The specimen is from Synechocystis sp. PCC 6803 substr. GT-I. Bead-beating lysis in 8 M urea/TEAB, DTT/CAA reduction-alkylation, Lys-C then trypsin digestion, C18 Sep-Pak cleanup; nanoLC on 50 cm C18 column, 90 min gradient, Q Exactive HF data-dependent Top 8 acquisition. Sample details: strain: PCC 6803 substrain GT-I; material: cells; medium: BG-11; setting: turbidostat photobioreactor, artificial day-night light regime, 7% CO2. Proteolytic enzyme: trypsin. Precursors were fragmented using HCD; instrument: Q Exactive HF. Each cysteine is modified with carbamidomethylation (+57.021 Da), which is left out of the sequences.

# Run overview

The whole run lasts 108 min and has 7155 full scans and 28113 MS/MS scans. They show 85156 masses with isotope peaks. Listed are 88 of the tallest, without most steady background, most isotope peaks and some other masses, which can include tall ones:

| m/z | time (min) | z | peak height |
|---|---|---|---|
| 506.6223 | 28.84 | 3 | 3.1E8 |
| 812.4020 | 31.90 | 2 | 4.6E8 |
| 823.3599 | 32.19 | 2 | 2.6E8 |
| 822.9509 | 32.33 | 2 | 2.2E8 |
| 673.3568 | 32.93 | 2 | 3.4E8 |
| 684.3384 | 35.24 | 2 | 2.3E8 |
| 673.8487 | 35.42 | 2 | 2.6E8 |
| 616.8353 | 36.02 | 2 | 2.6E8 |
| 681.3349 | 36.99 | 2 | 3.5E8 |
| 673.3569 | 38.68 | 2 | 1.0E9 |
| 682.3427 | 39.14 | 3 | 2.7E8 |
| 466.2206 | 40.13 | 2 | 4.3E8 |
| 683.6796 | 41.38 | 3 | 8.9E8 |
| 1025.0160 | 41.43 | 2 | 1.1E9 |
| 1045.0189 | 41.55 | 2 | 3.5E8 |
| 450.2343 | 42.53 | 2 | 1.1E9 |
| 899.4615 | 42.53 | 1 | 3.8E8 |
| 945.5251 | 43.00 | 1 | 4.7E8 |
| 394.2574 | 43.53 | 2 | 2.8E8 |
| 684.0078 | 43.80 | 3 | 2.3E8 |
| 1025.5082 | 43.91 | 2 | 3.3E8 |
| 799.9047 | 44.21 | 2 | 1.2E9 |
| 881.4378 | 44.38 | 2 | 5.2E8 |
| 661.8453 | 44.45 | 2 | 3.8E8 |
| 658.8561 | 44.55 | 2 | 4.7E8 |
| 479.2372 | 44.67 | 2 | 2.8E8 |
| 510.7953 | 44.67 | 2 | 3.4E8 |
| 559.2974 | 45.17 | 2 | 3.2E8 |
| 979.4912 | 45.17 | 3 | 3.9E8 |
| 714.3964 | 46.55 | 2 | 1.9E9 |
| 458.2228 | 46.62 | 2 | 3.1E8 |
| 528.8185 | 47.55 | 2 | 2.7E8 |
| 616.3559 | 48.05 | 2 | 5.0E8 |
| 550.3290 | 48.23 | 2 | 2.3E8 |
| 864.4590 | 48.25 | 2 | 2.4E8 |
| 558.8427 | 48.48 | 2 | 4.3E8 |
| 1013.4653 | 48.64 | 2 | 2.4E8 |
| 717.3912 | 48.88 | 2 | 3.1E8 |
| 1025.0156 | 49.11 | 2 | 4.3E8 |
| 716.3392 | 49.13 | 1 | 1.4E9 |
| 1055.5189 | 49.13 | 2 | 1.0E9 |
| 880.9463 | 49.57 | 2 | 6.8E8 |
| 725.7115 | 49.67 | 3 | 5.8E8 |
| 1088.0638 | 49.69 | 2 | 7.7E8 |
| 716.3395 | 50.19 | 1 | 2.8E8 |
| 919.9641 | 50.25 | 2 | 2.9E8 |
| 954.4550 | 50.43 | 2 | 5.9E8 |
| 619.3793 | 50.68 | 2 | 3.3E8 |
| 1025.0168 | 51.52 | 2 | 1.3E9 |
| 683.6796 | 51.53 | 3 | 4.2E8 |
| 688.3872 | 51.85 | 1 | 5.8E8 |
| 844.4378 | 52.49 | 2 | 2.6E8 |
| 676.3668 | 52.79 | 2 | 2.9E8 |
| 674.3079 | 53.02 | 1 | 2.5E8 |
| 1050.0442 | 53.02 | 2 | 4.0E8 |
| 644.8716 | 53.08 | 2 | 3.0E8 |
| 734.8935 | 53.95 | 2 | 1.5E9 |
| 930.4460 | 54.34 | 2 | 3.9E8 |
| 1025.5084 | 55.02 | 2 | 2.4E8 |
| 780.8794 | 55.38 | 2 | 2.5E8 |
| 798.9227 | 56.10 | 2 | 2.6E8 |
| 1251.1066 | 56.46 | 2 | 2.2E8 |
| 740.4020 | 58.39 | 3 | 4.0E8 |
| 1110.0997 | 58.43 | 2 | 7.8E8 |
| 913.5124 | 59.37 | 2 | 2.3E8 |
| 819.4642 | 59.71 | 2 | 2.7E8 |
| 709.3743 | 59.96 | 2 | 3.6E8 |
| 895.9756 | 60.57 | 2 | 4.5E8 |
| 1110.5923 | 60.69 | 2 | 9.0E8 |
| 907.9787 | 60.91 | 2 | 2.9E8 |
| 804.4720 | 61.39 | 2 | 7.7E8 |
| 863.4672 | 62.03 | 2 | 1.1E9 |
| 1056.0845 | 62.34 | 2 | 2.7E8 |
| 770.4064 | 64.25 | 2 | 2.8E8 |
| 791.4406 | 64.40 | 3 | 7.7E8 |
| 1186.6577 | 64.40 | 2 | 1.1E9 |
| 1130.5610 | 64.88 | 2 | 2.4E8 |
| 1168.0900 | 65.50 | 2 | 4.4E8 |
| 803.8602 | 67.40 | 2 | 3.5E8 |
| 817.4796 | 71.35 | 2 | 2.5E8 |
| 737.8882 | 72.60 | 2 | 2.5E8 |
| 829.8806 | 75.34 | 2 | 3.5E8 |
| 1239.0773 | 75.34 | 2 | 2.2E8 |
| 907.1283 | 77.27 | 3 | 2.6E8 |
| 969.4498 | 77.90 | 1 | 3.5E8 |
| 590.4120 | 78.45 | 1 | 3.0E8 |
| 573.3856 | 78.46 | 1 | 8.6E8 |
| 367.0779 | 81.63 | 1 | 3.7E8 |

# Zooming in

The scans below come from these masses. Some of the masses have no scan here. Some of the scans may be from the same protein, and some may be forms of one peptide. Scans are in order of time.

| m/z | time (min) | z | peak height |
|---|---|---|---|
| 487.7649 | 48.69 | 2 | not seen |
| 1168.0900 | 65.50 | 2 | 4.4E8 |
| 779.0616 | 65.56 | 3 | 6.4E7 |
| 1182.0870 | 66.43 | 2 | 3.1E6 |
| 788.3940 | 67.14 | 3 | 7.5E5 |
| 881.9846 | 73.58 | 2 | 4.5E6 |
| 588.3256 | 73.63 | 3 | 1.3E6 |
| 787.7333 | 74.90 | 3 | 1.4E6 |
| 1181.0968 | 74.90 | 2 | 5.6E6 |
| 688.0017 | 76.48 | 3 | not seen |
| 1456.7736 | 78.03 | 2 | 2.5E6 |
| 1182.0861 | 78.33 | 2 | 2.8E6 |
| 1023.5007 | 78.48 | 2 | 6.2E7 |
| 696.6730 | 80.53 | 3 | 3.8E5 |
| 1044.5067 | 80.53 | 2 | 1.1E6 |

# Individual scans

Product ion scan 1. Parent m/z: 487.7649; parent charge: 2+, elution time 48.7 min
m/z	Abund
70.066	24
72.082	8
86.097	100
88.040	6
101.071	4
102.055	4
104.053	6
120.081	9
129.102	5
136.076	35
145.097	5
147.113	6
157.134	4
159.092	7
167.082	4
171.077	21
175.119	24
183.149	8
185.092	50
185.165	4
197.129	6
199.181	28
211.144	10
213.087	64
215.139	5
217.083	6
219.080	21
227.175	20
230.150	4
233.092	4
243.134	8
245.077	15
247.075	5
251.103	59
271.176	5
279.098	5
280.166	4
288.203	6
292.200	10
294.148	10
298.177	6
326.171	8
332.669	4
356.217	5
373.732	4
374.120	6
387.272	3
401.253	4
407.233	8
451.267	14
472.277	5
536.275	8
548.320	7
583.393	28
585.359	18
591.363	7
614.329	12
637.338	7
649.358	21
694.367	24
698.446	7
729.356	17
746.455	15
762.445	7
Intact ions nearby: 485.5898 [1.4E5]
Best match: [+26.0157]-DAILELM[+15.9949]K
Chance of being right: 0.85
From: Elongation factor Tu (tuf, P74227)
Marked peaks: {"y1 +K": 147.11, "y2 +M[+15.9949]": 294.15, "y3 +L": 407.23, "y4 +E": 536.28, "y5 +L": 649.36, "y6 +I": 762.45, "b2 +[+26.0157]-DA": 213.09, "b3 +I": 326.17, "y1-H2O": 129.10, "y2-CH4SO": 230.15, "y4-CH4SO": 472.28, "y5-CH4SO": 585.36, "y6-CH4SO": 698.45, "a2": 185.09, "a3": 298.18, "int ILE": 356.22, "imm. L/I": 86.10, "imm. D": 88.04, "imm. E": 102.06, "imm. M": 104.05}

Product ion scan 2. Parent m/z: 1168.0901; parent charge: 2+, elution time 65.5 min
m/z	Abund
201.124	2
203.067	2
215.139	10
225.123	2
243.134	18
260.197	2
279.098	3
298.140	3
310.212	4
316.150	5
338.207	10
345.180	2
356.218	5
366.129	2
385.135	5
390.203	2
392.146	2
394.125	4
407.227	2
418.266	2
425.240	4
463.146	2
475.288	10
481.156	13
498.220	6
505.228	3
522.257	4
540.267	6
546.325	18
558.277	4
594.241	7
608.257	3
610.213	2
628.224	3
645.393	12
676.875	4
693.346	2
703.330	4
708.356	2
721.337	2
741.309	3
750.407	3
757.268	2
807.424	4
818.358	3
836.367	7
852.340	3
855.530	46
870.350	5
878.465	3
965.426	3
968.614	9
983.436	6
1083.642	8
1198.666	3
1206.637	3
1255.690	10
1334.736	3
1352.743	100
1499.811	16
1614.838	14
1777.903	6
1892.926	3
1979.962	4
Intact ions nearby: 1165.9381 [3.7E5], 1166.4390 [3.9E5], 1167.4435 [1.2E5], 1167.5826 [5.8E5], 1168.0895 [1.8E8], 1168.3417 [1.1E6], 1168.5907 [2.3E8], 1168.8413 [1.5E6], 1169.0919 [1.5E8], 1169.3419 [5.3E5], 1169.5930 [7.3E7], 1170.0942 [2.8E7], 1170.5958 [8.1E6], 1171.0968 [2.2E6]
Best match: ELLSDYDFPGDDIPIVAGSALK
Chance of being right: 0.99
From: Elongation factor Tu (tuf, P74227)
Marked peaks: {"y2 +LK": 260.20, "y4 +SA": 418.27, "y5 +G": 475.29, "y6 +A": 546.33, "y7 +V": 645.39, "y9 +PI": 855.53, "y10 +I": 968.61, "y11 +D": 1083.64, "y12 +D": 1198.67, "y13 +G": 1255.69, "y14 +P": 1352.74, "y14^2+": 676.88, "y15 +F": 1499.81, "y15^2+": 750.41, "y16 +D": 1614.84, "y17 +Y": 1777.90, "y18 +D": 1892.93, "y19 +S": 1979.96, "b2 +EL": 243.13, "b3 +L": 356.22, "b5 +SD": 558.28, "b6 +Y": 721.34, "b7 +D": 836.37, "b8 +F": 983.44, "y14-H2O": 1334.74, "b2-H2O": 225.12, "b3-H2O": 338.21, "b4-H2O": 425.24, "b5-H2O": 540.27, "b6-H2O": 703.33, "b7-H2O": 818.36, "b8-H2O": 965.43, "a2": 215.14, "a6": 693.35, "int LS": 201.12, "int SD": 203.07, "int DY": 279.10, "int LSD-H2O": 298.14, "int PIV": 310.21, "int LSD": 316.15, "int SDY": 366.13, "int PGDD": 385.14, "int DYD": 394.13, "int SDYD": 481.16, "int PGDDI": 498.22}

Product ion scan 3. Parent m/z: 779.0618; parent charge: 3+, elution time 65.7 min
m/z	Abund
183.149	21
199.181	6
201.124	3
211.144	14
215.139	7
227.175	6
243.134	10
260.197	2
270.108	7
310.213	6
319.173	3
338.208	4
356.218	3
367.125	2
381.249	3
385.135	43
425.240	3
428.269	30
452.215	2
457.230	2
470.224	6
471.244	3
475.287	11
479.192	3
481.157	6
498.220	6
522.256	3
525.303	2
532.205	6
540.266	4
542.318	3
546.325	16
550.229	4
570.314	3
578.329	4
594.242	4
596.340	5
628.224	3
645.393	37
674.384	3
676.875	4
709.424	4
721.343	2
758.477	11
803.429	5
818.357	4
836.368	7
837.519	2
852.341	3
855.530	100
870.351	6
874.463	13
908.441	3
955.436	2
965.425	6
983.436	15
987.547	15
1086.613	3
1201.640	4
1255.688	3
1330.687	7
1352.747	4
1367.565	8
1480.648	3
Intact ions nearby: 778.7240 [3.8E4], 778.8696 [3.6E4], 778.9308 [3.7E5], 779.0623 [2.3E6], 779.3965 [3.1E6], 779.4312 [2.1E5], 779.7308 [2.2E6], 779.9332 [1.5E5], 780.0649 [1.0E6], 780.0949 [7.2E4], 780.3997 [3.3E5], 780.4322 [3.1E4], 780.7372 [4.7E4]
The same neutral mass as scan 2, at another charge and at about the same time. Shared peaks include scan 2's y2, y5, y6, y7, y9, y13, y14 and y14^2+.
Best match: ELLSDYDFPGDDIPIVAGSALK
Chance of being right: 0.99
From: Elongation factor Tu (tuf, P74227)
Marked peaks: {"y2 +LK": 260.20, "y5 +GSA": 475.29, "y6 +A": 546.33, "y7 +V": 645.39, "y8 +I": 758.48, "y9 +P": 855.53, "y9^2+": 428.27, "y13": 1255.69, "y14 +P": 1352.75, "y14^2+": 676.88, "b2 +EL": 243.13, "b3 +L": 356.22, "b6 +SDY": 721.34, "b7 +D": 836.37, "b8 +F": 983.44, "b12": 1367.57, "b13 +I": 1480.65, "y4-NH3^2+": 201.12, "y9-H2O": 837.52, "b3-H2O": 338.21, "b4-H2O": 425.24, "b5-H2O": 540.27, "b7-H2O": 818.36, "b8-H2O": 965.43, "a2": 215.14, "a8": 955.44, "int IP-CO": 183.15, "int LL-CO": 199.18, "int IP": 211.14, "int LL": 227.18, "int PGD": 270.11, "int PIV": 310.21, "int PIVA": 381.25, "int PGDD": 385.14, "int SDYD": 481.16, "int PGDDI": 498.22, "int PIVAGS": 525.30}

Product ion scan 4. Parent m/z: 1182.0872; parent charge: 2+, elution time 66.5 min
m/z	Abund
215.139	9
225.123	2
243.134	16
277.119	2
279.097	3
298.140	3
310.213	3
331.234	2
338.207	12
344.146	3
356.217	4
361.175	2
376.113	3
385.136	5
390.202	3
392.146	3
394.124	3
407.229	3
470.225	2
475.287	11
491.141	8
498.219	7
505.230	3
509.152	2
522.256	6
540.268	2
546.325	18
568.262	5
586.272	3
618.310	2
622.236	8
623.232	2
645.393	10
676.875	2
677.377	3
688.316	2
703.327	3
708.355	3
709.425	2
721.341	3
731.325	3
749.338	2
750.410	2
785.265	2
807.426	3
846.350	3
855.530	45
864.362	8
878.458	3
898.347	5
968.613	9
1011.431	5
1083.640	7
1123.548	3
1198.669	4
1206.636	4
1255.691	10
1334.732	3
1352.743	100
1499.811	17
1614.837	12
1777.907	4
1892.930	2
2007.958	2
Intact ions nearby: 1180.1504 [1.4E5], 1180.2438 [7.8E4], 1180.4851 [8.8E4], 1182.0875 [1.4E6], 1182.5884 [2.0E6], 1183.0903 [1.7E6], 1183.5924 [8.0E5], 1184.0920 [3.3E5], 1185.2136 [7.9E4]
Against scan 2, this peptide measures about 27.99 Da heavier. Shared peaks include scan 2's y13, y14, y14^2+, y15, y15^2+, y16, y17 and y18. Moved by the same mass: that scan's b5 to 586.27, b6 to 749.34, b7 to 864.36, b8 to 1011.43, y19 to 2007.96.
Best match: ELLS[+27.9949]DYDFPGDDIPIVAGSALK
Chance of being right: 0.90
From: Elongation factor Tu (tuf, P74227)
Marked peaks: {"y3 +ALK": 331.23, "y5 +GS": 475.29, "y6 +A": 546.33, "y7 +V": 645.39, "y9 +PI": 855.53, "y10 +I": 968.61, "y11 +D": 1083.64, "y12 +D": 1198.67, "y13 +G": 1255.69, "y14 +P": 1352.74, "y14^2+": 676.88, "y15 +F": 1499.81, "y15^2+": 750.41, "y16 +D": 1614.84, "y17 +Y": 1777.91, "y18 +D": 1892.93, "y19 +S[+27.9949]": 2007.96, "b2 +EL": 243.13, "b3 +L": 356.22, "b5 +S[+27.9949]D": 586.27, "b6 +Y": 749.34, "b7 +D": 864.36, "b8 +F": 1011.43, "y14-H2O": 1334.73, "b2-H2O": 225.12, "b3-H2O": 338.21, "b5-H2O": 568.26, "b6-H2O": 731.33, "b7-H2O": 846.35, "a2": 215.14, "a6": 721.34, "int DY": 279.10, "int PIV": 310.21, "int LS[+27.9949]D": 344.15, "int S[+27.9949]DY-H2O": 376.11, "int PGDD": 385.14, "int S[+27.9949]DY": 394.12, "int PGDDI": 498.22, "int S[+27.9949]DYD": 509.15, "y14^2+ 13C": 677.38}

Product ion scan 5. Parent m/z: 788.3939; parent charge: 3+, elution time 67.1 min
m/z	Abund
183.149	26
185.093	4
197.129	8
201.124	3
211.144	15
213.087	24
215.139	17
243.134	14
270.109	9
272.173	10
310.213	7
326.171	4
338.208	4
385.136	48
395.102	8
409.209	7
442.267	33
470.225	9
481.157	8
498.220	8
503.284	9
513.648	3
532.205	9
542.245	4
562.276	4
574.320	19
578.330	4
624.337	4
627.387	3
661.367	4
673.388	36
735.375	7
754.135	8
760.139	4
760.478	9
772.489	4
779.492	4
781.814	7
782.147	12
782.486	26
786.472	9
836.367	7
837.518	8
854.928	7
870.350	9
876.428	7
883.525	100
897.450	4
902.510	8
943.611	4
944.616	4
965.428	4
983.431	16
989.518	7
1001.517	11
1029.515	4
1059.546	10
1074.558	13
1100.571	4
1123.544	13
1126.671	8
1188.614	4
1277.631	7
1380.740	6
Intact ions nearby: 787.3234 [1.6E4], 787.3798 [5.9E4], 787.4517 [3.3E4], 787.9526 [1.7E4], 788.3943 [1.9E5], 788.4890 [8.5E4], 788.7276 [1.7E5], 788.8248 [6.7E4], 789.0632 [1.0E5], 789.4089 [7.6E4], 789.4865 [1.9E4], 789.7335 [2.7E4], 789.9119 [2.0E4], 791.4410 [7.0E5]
Best match: ELLSDYDFPGDDIPIVAGS[+27.9949]ALK
Chance of being right: 0.35
From: Elongation factor Tu (tuf, P74227), if the peptide is right
Marked peaks: {"y5": 503.28, "y6 +A": 574.32, "y7 +V": 673.39, "y8 +I": 786.47, "y9 +P": 883.53, "y9^2+": 442.27, "y14": 1380.74, "b2 +EL": 243.13, "b7": 836.37, "b8 +F": 983.43, "b3-H2O": 338.21, "b8-H2O": 965.43, "a2": 215.14, "int PGD": 270.11, "int PIV": 310.21, "int DIP": 326.17, "int PGDD": 385.14, "int SDYD": 481.16, "int PGDDI": 498.22}

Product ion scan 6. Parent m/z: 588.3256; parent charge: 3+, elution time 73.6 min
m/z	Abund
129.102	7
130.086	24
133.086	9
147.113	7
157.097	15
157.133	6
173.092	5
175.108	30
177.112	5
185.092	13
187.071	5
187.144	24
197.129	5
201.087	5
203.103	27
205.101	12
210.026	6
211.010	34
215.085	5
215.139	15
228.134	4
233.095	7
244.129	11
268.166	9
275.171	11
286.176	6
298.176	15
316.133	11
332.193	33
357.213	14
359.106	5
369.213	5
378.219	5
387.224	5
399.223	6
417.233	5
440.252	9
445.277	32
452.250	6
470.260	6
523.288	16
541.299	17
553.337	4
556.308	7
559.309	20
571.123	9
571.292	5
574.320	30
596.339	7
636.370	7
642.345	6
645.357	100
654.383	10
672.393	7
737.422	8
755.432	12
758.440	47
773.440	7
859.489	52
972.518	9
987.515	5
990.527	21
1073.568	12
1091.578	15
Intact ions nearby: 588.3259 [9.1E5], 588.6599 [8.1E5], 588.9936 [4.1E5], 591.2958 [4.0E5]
Best match: TTLTAAITMTLAELGGAK
Chance of being right: 0.99
From: Elongation factor Tu (tuf, P74227)
Marked peaks: {"y1 +K": 147.11, "y3 +GA": 275.17, "y4 +G": 332.19, "y5 +L": 445.28, "y6 +E": 574.32, "y7 +A": 645.36, "y8 +L": 758.44, "y9 +T": 859.49, "y10 +M": 990.53, "y11 +T": 1091.58, "b2 +TT": 203.10, "b4 +LT": 417.23, "b6 +AA": 559.31, "b7 +I": 672.39, "b8 +T": 773.44, "y1-H2O": 129.10, "y1-NH3": 130.09, "y6-H2O": 556.31, "y10-H2O": 972.52, "y11-H2O": 1073.57, "b2-H2O": 185.09, "b3-H2O": 298.18, "b4-H2O": 399.22, "b5-H2O": 470.26, "b6-H2O": 541.30, "b7-H2O": 654.38, "b8-H2O": 755.43, "b10-H2O": 987.52, "a2": 175.11, "int TA": 173.09, "int TL-CO": 187.14, "int TL-H2O": 197.13, "int AE": 201.09, "int TM-CO": 205.10, "int TM-H2O": 215.09, "int TL": 215.14, "int LGG": 228.13, "int TM": 233.10, "int TAA": 244.13, "int LTA-H2O": 268.17, "int LTA": 286.18, "int LTAA": 357.21, "int TLTA": 387.22}

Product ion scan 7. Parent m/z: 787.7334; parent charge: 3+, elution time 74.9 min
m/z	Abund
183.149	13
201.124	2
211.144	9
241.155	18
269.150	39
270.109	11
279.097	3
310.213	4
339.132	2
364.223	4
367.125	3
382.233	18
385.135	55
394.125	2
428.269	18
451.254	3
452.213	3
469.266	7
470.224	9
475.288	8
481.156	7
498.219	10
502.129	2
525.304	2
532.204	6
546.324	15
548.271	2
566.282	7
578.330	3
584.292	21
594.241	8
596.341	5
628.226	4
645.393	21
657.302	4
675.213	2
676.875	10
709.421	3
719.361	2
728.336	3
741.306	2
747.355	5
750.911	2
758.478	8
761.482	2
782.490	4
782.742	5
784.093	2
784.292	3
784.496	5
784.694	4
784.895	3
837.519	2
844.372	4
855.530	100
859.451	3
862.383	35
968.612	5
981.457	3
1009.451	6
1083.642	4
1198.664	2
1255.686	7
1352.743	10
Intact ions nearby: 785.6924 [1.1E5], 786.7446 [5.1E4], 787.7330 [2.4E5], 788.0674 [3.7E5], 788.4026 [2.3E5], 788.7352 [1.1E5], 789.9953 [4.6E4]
Compared with scan 2, this peptide measures about 26.01 Da heavier. Shared peaks include that scan's y7, y9, y10, y11, y12, y13, y14 and y14^2+. Moved by the same mass: that scan's b2 to 269.15, b3 to 382.23, b5 to 584.29, b6 to 747.36, b7 to 862.38.
Best match: [+26.0157]-ELLSDYDFPGDDIPIVAGSALK
Chance of being right: 0.90
From: Elongation factor Tu (tuf, P74227)
Marked peaks: {"y5": 475.29, "y6 +A": 546.32, "y7 +V": 645.39, "y8 +I": 758.48, "y9 +P": 855.53, "y9^2+": 428.27, "y10 +I": 968.61, "y11 +D": 1083.64, "y12 +D": 1198.66, "y13 +G": 1255.69, "y14 +P": 1352.74, "y14^2+": 676.88, "b2 +[+26.0157]-EL": 269.15, "b3 +L": 382.23, "b4 +S": 469.27, "b5 +D": 584.29, "b6 +Y": 747.36, "b7 +D": 862.38, "b8 +F": 1009.45, "y4-NH3^2+": 201.12, "y9-H2O": 837.52, "b3-H2O": 364.22, "b4-H2O": 451.25, "b5-H2O": 566.28, "b7-H2O": 844.37, "a2": 241.16, "a6": 719.36, "a8": 981.46, "int IP-CO": 183.15, "int IP": 211.14, "int PGD": 270.11, "int DY": 279.10, "int PIV": 310.21, "int PGDD": 385.14, "int DYD": 394.13, "int SDYD": 481.16, "int PGDDI": 498.22, "int PIVAGS": 525.30}

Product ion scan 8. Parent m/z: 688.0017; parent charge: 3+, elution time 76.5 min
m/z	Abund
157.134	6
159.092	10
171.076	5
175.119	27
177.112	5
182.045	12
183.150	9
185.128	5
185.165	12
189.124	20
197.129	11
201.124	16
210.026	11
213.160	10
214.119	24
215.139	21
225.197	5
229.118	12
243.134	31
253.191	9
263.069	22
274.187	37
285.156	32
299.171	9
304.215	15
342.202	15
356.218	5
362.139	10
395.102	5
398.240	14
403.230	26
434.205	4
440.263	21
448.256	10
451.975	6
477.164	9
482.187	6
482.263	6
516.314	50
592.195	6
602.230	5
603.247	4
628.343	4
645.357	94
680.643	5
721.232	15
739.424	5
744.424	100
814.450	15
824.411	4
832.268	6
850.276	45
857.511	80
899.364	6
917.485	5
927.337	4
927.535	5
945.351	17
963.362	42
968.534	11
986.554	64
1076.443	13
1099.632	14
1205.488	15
Best match: DM[+15.9949]VDDEELLELVELEVR
Chance of being right: 0.99
From: Elongation factor Tu (tuf, P74227)
Marked peaks: {"y1 +R": 175.12, "y2 +V": 274.19, "y3 +E": 403.23, "y4 +L": 516.31, "y5 +E": 645.36, "y6 +V": 744.42, "y7 +L": 857.51, "y8 +E": 986.55, "y9 +L": 1099.63, "b2 +DM[+15.9949]": 263.07, "b3 +V": 362.14, "b4 +D": 477.16, "b5 +D": 592.20, "b6 +E": 721.23, "b7 +E": 850.28, "b8 +L": 963.36, "b9 +L": 1076.44, "b10 +E": 1205.49, "y8-H2O": 968.53, "b7-H2O": 832.27, "b8-CH4SO": 899.36, "b8-H2O": 945.35, "int LV-CO": 185.17, "int VE-CO": 201.12, "int LV": 213.16, "int EL-CO": 215.14, "int VE": 229.12, "int EL": 243.13, "int ELV": 342.20, "int ELL": 356.22}

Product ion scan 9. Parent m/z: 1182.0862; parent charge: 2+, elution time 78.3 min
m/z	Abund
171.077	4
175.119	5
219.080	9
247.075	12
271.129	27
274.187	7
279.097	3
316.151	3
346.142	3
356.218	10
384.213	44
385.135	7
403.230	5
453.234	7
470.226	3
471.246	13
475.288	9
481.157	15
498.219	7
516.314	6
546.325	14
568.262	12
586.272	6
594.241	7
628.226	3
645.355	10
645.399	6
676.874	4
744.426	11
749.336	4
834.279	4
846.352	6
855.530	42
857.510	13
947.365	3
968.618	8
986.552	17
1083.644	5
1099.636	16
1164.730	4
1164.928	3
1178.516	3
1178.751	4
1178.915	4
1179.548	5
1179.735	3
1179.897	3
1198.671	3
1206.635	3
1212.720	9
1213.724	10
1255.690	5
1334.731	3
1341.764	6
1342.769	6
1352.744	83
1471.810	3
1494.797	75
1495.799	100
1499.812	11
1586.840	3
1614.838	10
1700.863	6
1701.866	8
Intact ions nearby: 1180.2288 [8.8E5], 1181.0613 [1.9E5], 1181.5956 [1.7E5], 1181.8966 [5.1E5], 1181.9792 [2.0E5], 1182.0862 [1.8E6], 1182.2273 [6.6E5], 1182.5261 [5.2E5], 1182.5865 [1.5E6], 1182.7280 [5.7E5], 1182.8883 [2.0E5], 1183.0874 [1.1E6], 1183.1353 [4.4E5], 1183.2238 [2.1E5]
Same precursor as scan 4, but 12 min later. A modification may sit on another residue here, which would move the fragments between the two sites. Recurring here: scan 4's y10, y11, y12, y13, y14, y14^2+, y15 and y16.
Best match: [+27.9949]-ELLSDYDFPGDDIPIVAGSALK
Chance of being right: 0.90
From: Elongation factor Tu (tuf, P74227)
Marked peaks: {"y5": 475.29, "y6 +A": 546.33, "y7 +V": 645.40, "y9 +PI": 855.53, "y10 +I": 968.62, "y11 +D": 1083.64, "y12 +D": 1198.67, "y13 +G": 1255.69, "y14 +P": 1352.74, "y14^2+": 676.87, "y15 +F": 1499.81, "y16 +D": 1614.84, "b2 +[+27.9949]-EL": 271.13, "b3 +L": 384.21, "b4 +S": 471.25, "b5 +D": 586.27, "b6 +Y": 749.34, "y14-H2O": 1334.73, "b4-H2O": 453.23, "b5-H2O": 568.26, "b7-H2O": 846.35, "a3": 356.22, "int DY": 279.10, "int LSD": 316.15, "int PGDD": 385.14, "int SDYD": 481.16, "int PGDDI": 498.22}

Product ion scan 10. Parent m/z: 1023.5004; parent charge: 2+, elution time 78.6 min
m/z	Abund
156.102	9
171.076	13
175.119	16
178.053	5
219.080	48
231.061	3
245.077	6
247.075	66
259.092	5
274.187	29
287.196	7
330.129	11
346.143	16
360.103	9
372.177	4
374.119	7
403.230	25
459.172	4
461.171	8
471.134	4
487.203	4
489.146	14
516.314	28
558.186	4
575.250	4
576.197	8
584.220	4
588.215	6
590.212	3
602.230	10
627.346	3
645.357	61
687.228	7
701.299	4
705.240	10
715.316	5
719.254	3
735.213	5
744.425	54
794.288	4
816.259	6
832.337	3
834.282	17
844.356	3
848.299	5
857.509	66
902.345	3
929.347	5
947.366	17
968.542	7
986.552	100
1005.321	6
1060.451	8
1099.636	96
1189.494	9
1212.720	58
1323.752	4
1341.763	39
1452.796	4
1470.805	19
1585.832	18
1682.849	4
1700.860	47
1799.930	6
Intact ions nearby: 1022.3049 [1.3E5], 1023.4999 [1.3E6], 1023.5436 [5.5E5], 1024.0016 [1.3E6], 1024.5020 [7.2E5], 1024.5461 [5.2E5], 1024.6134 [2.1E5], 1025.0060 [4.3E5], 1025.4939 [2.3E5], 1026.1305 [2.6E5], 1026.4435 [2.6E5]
Against scan 8, the neutral mass is about 16.00 Da lighter. Shared peaks include that scan's y2, y3, y4, y5, y6, y7, y8 and y9. Shifted by that mass: that scan's b2 to 247.08, b3 to 346.14, b4 to 461.17, b5 to 576.20, b6 to 705.24.
Best match: DMVDDEELLELVELEVR
Chance of being right: 0.99
From: Elongation factor Tu (tuf, P74227)
Marked peaks: {"y1 +R": 175.12, "y2 +V": 274.19, "y3 +E": 403.23, "y4 +L": 516.31, "y5 +E": 645.36, "y6 +V": 744.43, "y7 +L": 857.51, "y8 +E": 986.55, "y9 +L": 1099.64, "y10 +L": 1212.72, "y11 +E": 1341.76, "y12 +E": 1470.81, "y13 +D": 1585.83, "y14 +D": 1700.86, "y15 +V": 1799.93, "b2 +DM": 247.08, "b3 +V": 346.14, "b4 +D": 461.17, "b5 +D": 576.20, "b6 +E": 705.24, "b7 +E": 834.28, "b8 +L": 947.37, "b9 +L": 1060.45, "b10 +E": 1189.49, "y5-H2O": 627.35, "y8-H2O": 968.54, "y11-H2O": 1323.75, "y12-H2O": 1452.80, "y14-H2O": 1682.85, "b5-H2O": 558.19, "b6-H2O": 687.23, "b8-H2O": 929.35, "a2": 219.08, "int DD": 231.06, "int DE": 245.08, "int EE": 259.09, "int VDD": 330.13, "int DDE": 360.10, "int EEL": 372.18, "int DEE": 374.12, "int VDDE": 459.17, "int DEEL": 487.20, "int DDEE": 489.15}

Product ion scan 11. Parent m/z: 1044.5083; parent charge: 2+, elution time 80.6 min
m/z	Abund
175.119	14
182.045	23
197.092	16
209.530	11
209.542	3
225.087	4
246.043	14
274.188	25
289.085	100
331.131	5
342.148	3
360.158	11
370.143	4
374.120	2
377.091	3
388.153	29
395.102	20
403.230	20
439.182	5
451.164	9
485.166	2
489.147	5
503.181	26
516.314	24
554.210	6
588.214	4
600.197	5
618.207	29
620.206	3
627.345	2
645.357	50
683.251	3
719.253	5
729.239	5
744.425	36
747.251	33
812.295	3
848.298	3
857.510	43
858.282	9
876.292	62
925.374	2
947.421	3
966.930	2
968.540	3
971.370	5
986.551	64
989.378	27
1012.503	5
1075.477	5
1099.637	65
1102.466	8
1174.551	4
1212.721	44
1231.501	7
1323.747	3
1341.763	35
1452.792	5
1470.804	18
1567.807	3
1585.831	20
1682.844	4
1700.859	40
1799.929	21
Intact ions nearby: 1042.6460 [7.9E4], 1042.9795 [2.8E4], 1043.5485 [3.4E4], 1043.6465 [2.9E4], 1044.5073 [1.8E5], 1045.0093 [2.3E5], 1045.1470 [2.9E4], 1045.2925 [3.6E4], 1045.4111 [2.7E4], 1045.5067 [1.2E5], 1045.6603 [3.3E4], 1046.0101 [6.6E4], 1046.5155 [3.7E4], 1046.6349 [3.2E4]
Compared with scan 8, the neutral mass is about 26.02 Da heavier. The peaks in common include scan 8's y2, y3, y4, y5, y6, y7, y8 and y9. Moved by the same mass: that scan's b2 to 289.09, b3 to 388.15, b4 to 503.18, b5 to 618.21, b6 to 747.25.
Best match: [+26.0157]-DM[+15.9949]VDDEELLELVELEVR
Chance of being right: 0.85
From: Elongation factor Tu (tuf, P74227)
Marked peaks: {"y1 +R": 175.12, "y2 +V": 274.19, "y3 +E": 403.23, "y4 +L": 516.31, "y5 +E": 645.36, "y6 +V": 744.43, "y7 +L": 857.51, "y8 +E": 986.55, "y9 +L": 1099.64, "y10 +L": 1212.72, "y11 +E": 1341.76, "y12 +E": 1470.80, "y13 +D": 1585.83, "y14 +D": 1700.86, "y15 +V": 1799.93, "b2 +[+26.0157]-DM[+15.9949]": 289.09, "b3 +V": 388.15, "b4 +D": 503.18, "b5 +D": 618.21, "b6 +E": 747.25, "b7 +E": 876.29, "b8 +L": 989.38, "b9 +L": 1102.47, "b10 +E": 1231.50, "y5-H2O": 627.35, "y8-H2O": 968.54, "y11-H2O": 1323.75, "y12-H2O": 1452.79, "y14-H2O": 1682.84, "b2-CH4SO": 225.09, "b3-H2O": 370.14, "b4-CH4SO": 439.18, "b4-H2O": 485.17, "b5-CH4SO": 554.21, "b5-H2O": 600.20, "b6-CH4SO": 683.25, "b6-H2O": 729.24, "b7-CH4SO": 812.30, "b7-H2O": 858.28, "b8-CH4SO": 925.37, "b8-H2O": 971.37, "a3": 360.16, "a6": 719.25, "a7": 848.30, "precursor-CH4SO^2+": 1012.50, "int DEE": 374.12, "int DDEE": 489.15}

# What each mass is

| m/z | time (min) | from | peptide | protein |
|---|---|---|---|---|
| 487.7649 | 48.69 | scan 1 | [+26.0157]-DAILELM[+15.9949]K | tuf |
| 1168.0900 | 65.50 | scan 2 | ELLSDYDFPGDDIPIVAGSALK | tuf |
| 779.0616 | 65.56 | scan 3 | ELLSDYDFPGDDIPIVAGSALK | tuf |
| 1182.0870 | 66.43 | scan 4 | ELLS[+27.9949]DYDFPGDDIPIVAGSALK | tuf |
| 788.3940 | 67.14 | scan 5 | ELLSDYDFPGDDIPIVAGS[+27.9949]ALK (only a guess) | tuf, if the peptide is right |
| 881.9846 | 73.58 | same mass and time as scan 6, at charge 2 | TTLTAAITMTLAELGGAK | tuf |
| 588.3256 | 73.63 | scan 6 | TTLTAAITMTLAELGGAK | tuf |
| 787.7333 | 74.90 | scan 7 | [+26.0157]-ELLSDYDFPGDDIPIVAGSALK | tuf |
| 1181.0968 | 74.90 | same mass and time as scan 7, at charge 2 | [+26.0157]-ELLSDYDFPGDDIPIVAGSALK | tuf |
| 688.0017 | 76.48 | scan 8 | DM[+15.9949]VDDEELLELVELEVR | tuf |
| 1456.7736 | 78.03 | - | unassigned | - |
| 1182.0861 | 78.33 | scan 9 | [+27.9949]-ELLSDYDFPGDDIPIVAGSALK | tuf |
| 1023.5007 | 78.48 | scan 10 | DMVDDEELLELVELEVR | tuf |
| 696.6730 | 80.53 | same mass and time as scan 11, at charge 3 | [+26.0157]-DM[+15.9949]VDDEELLELVELEVR | tuf |
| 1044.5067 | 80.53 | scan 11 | [+26.0157]-DM[+15.9949]VDDEELLELVELEVR | tuf |

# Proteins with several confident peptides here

- Scans 1, 2, 3, 4, 6, 7, 8, 9, 10 and 11: 4 peptides of Elongation factor Tu (tuf, P74227). These scans cover residues 26-43, 139-177 and 187-194 of its 399 residues. Scan 5 may belong here too.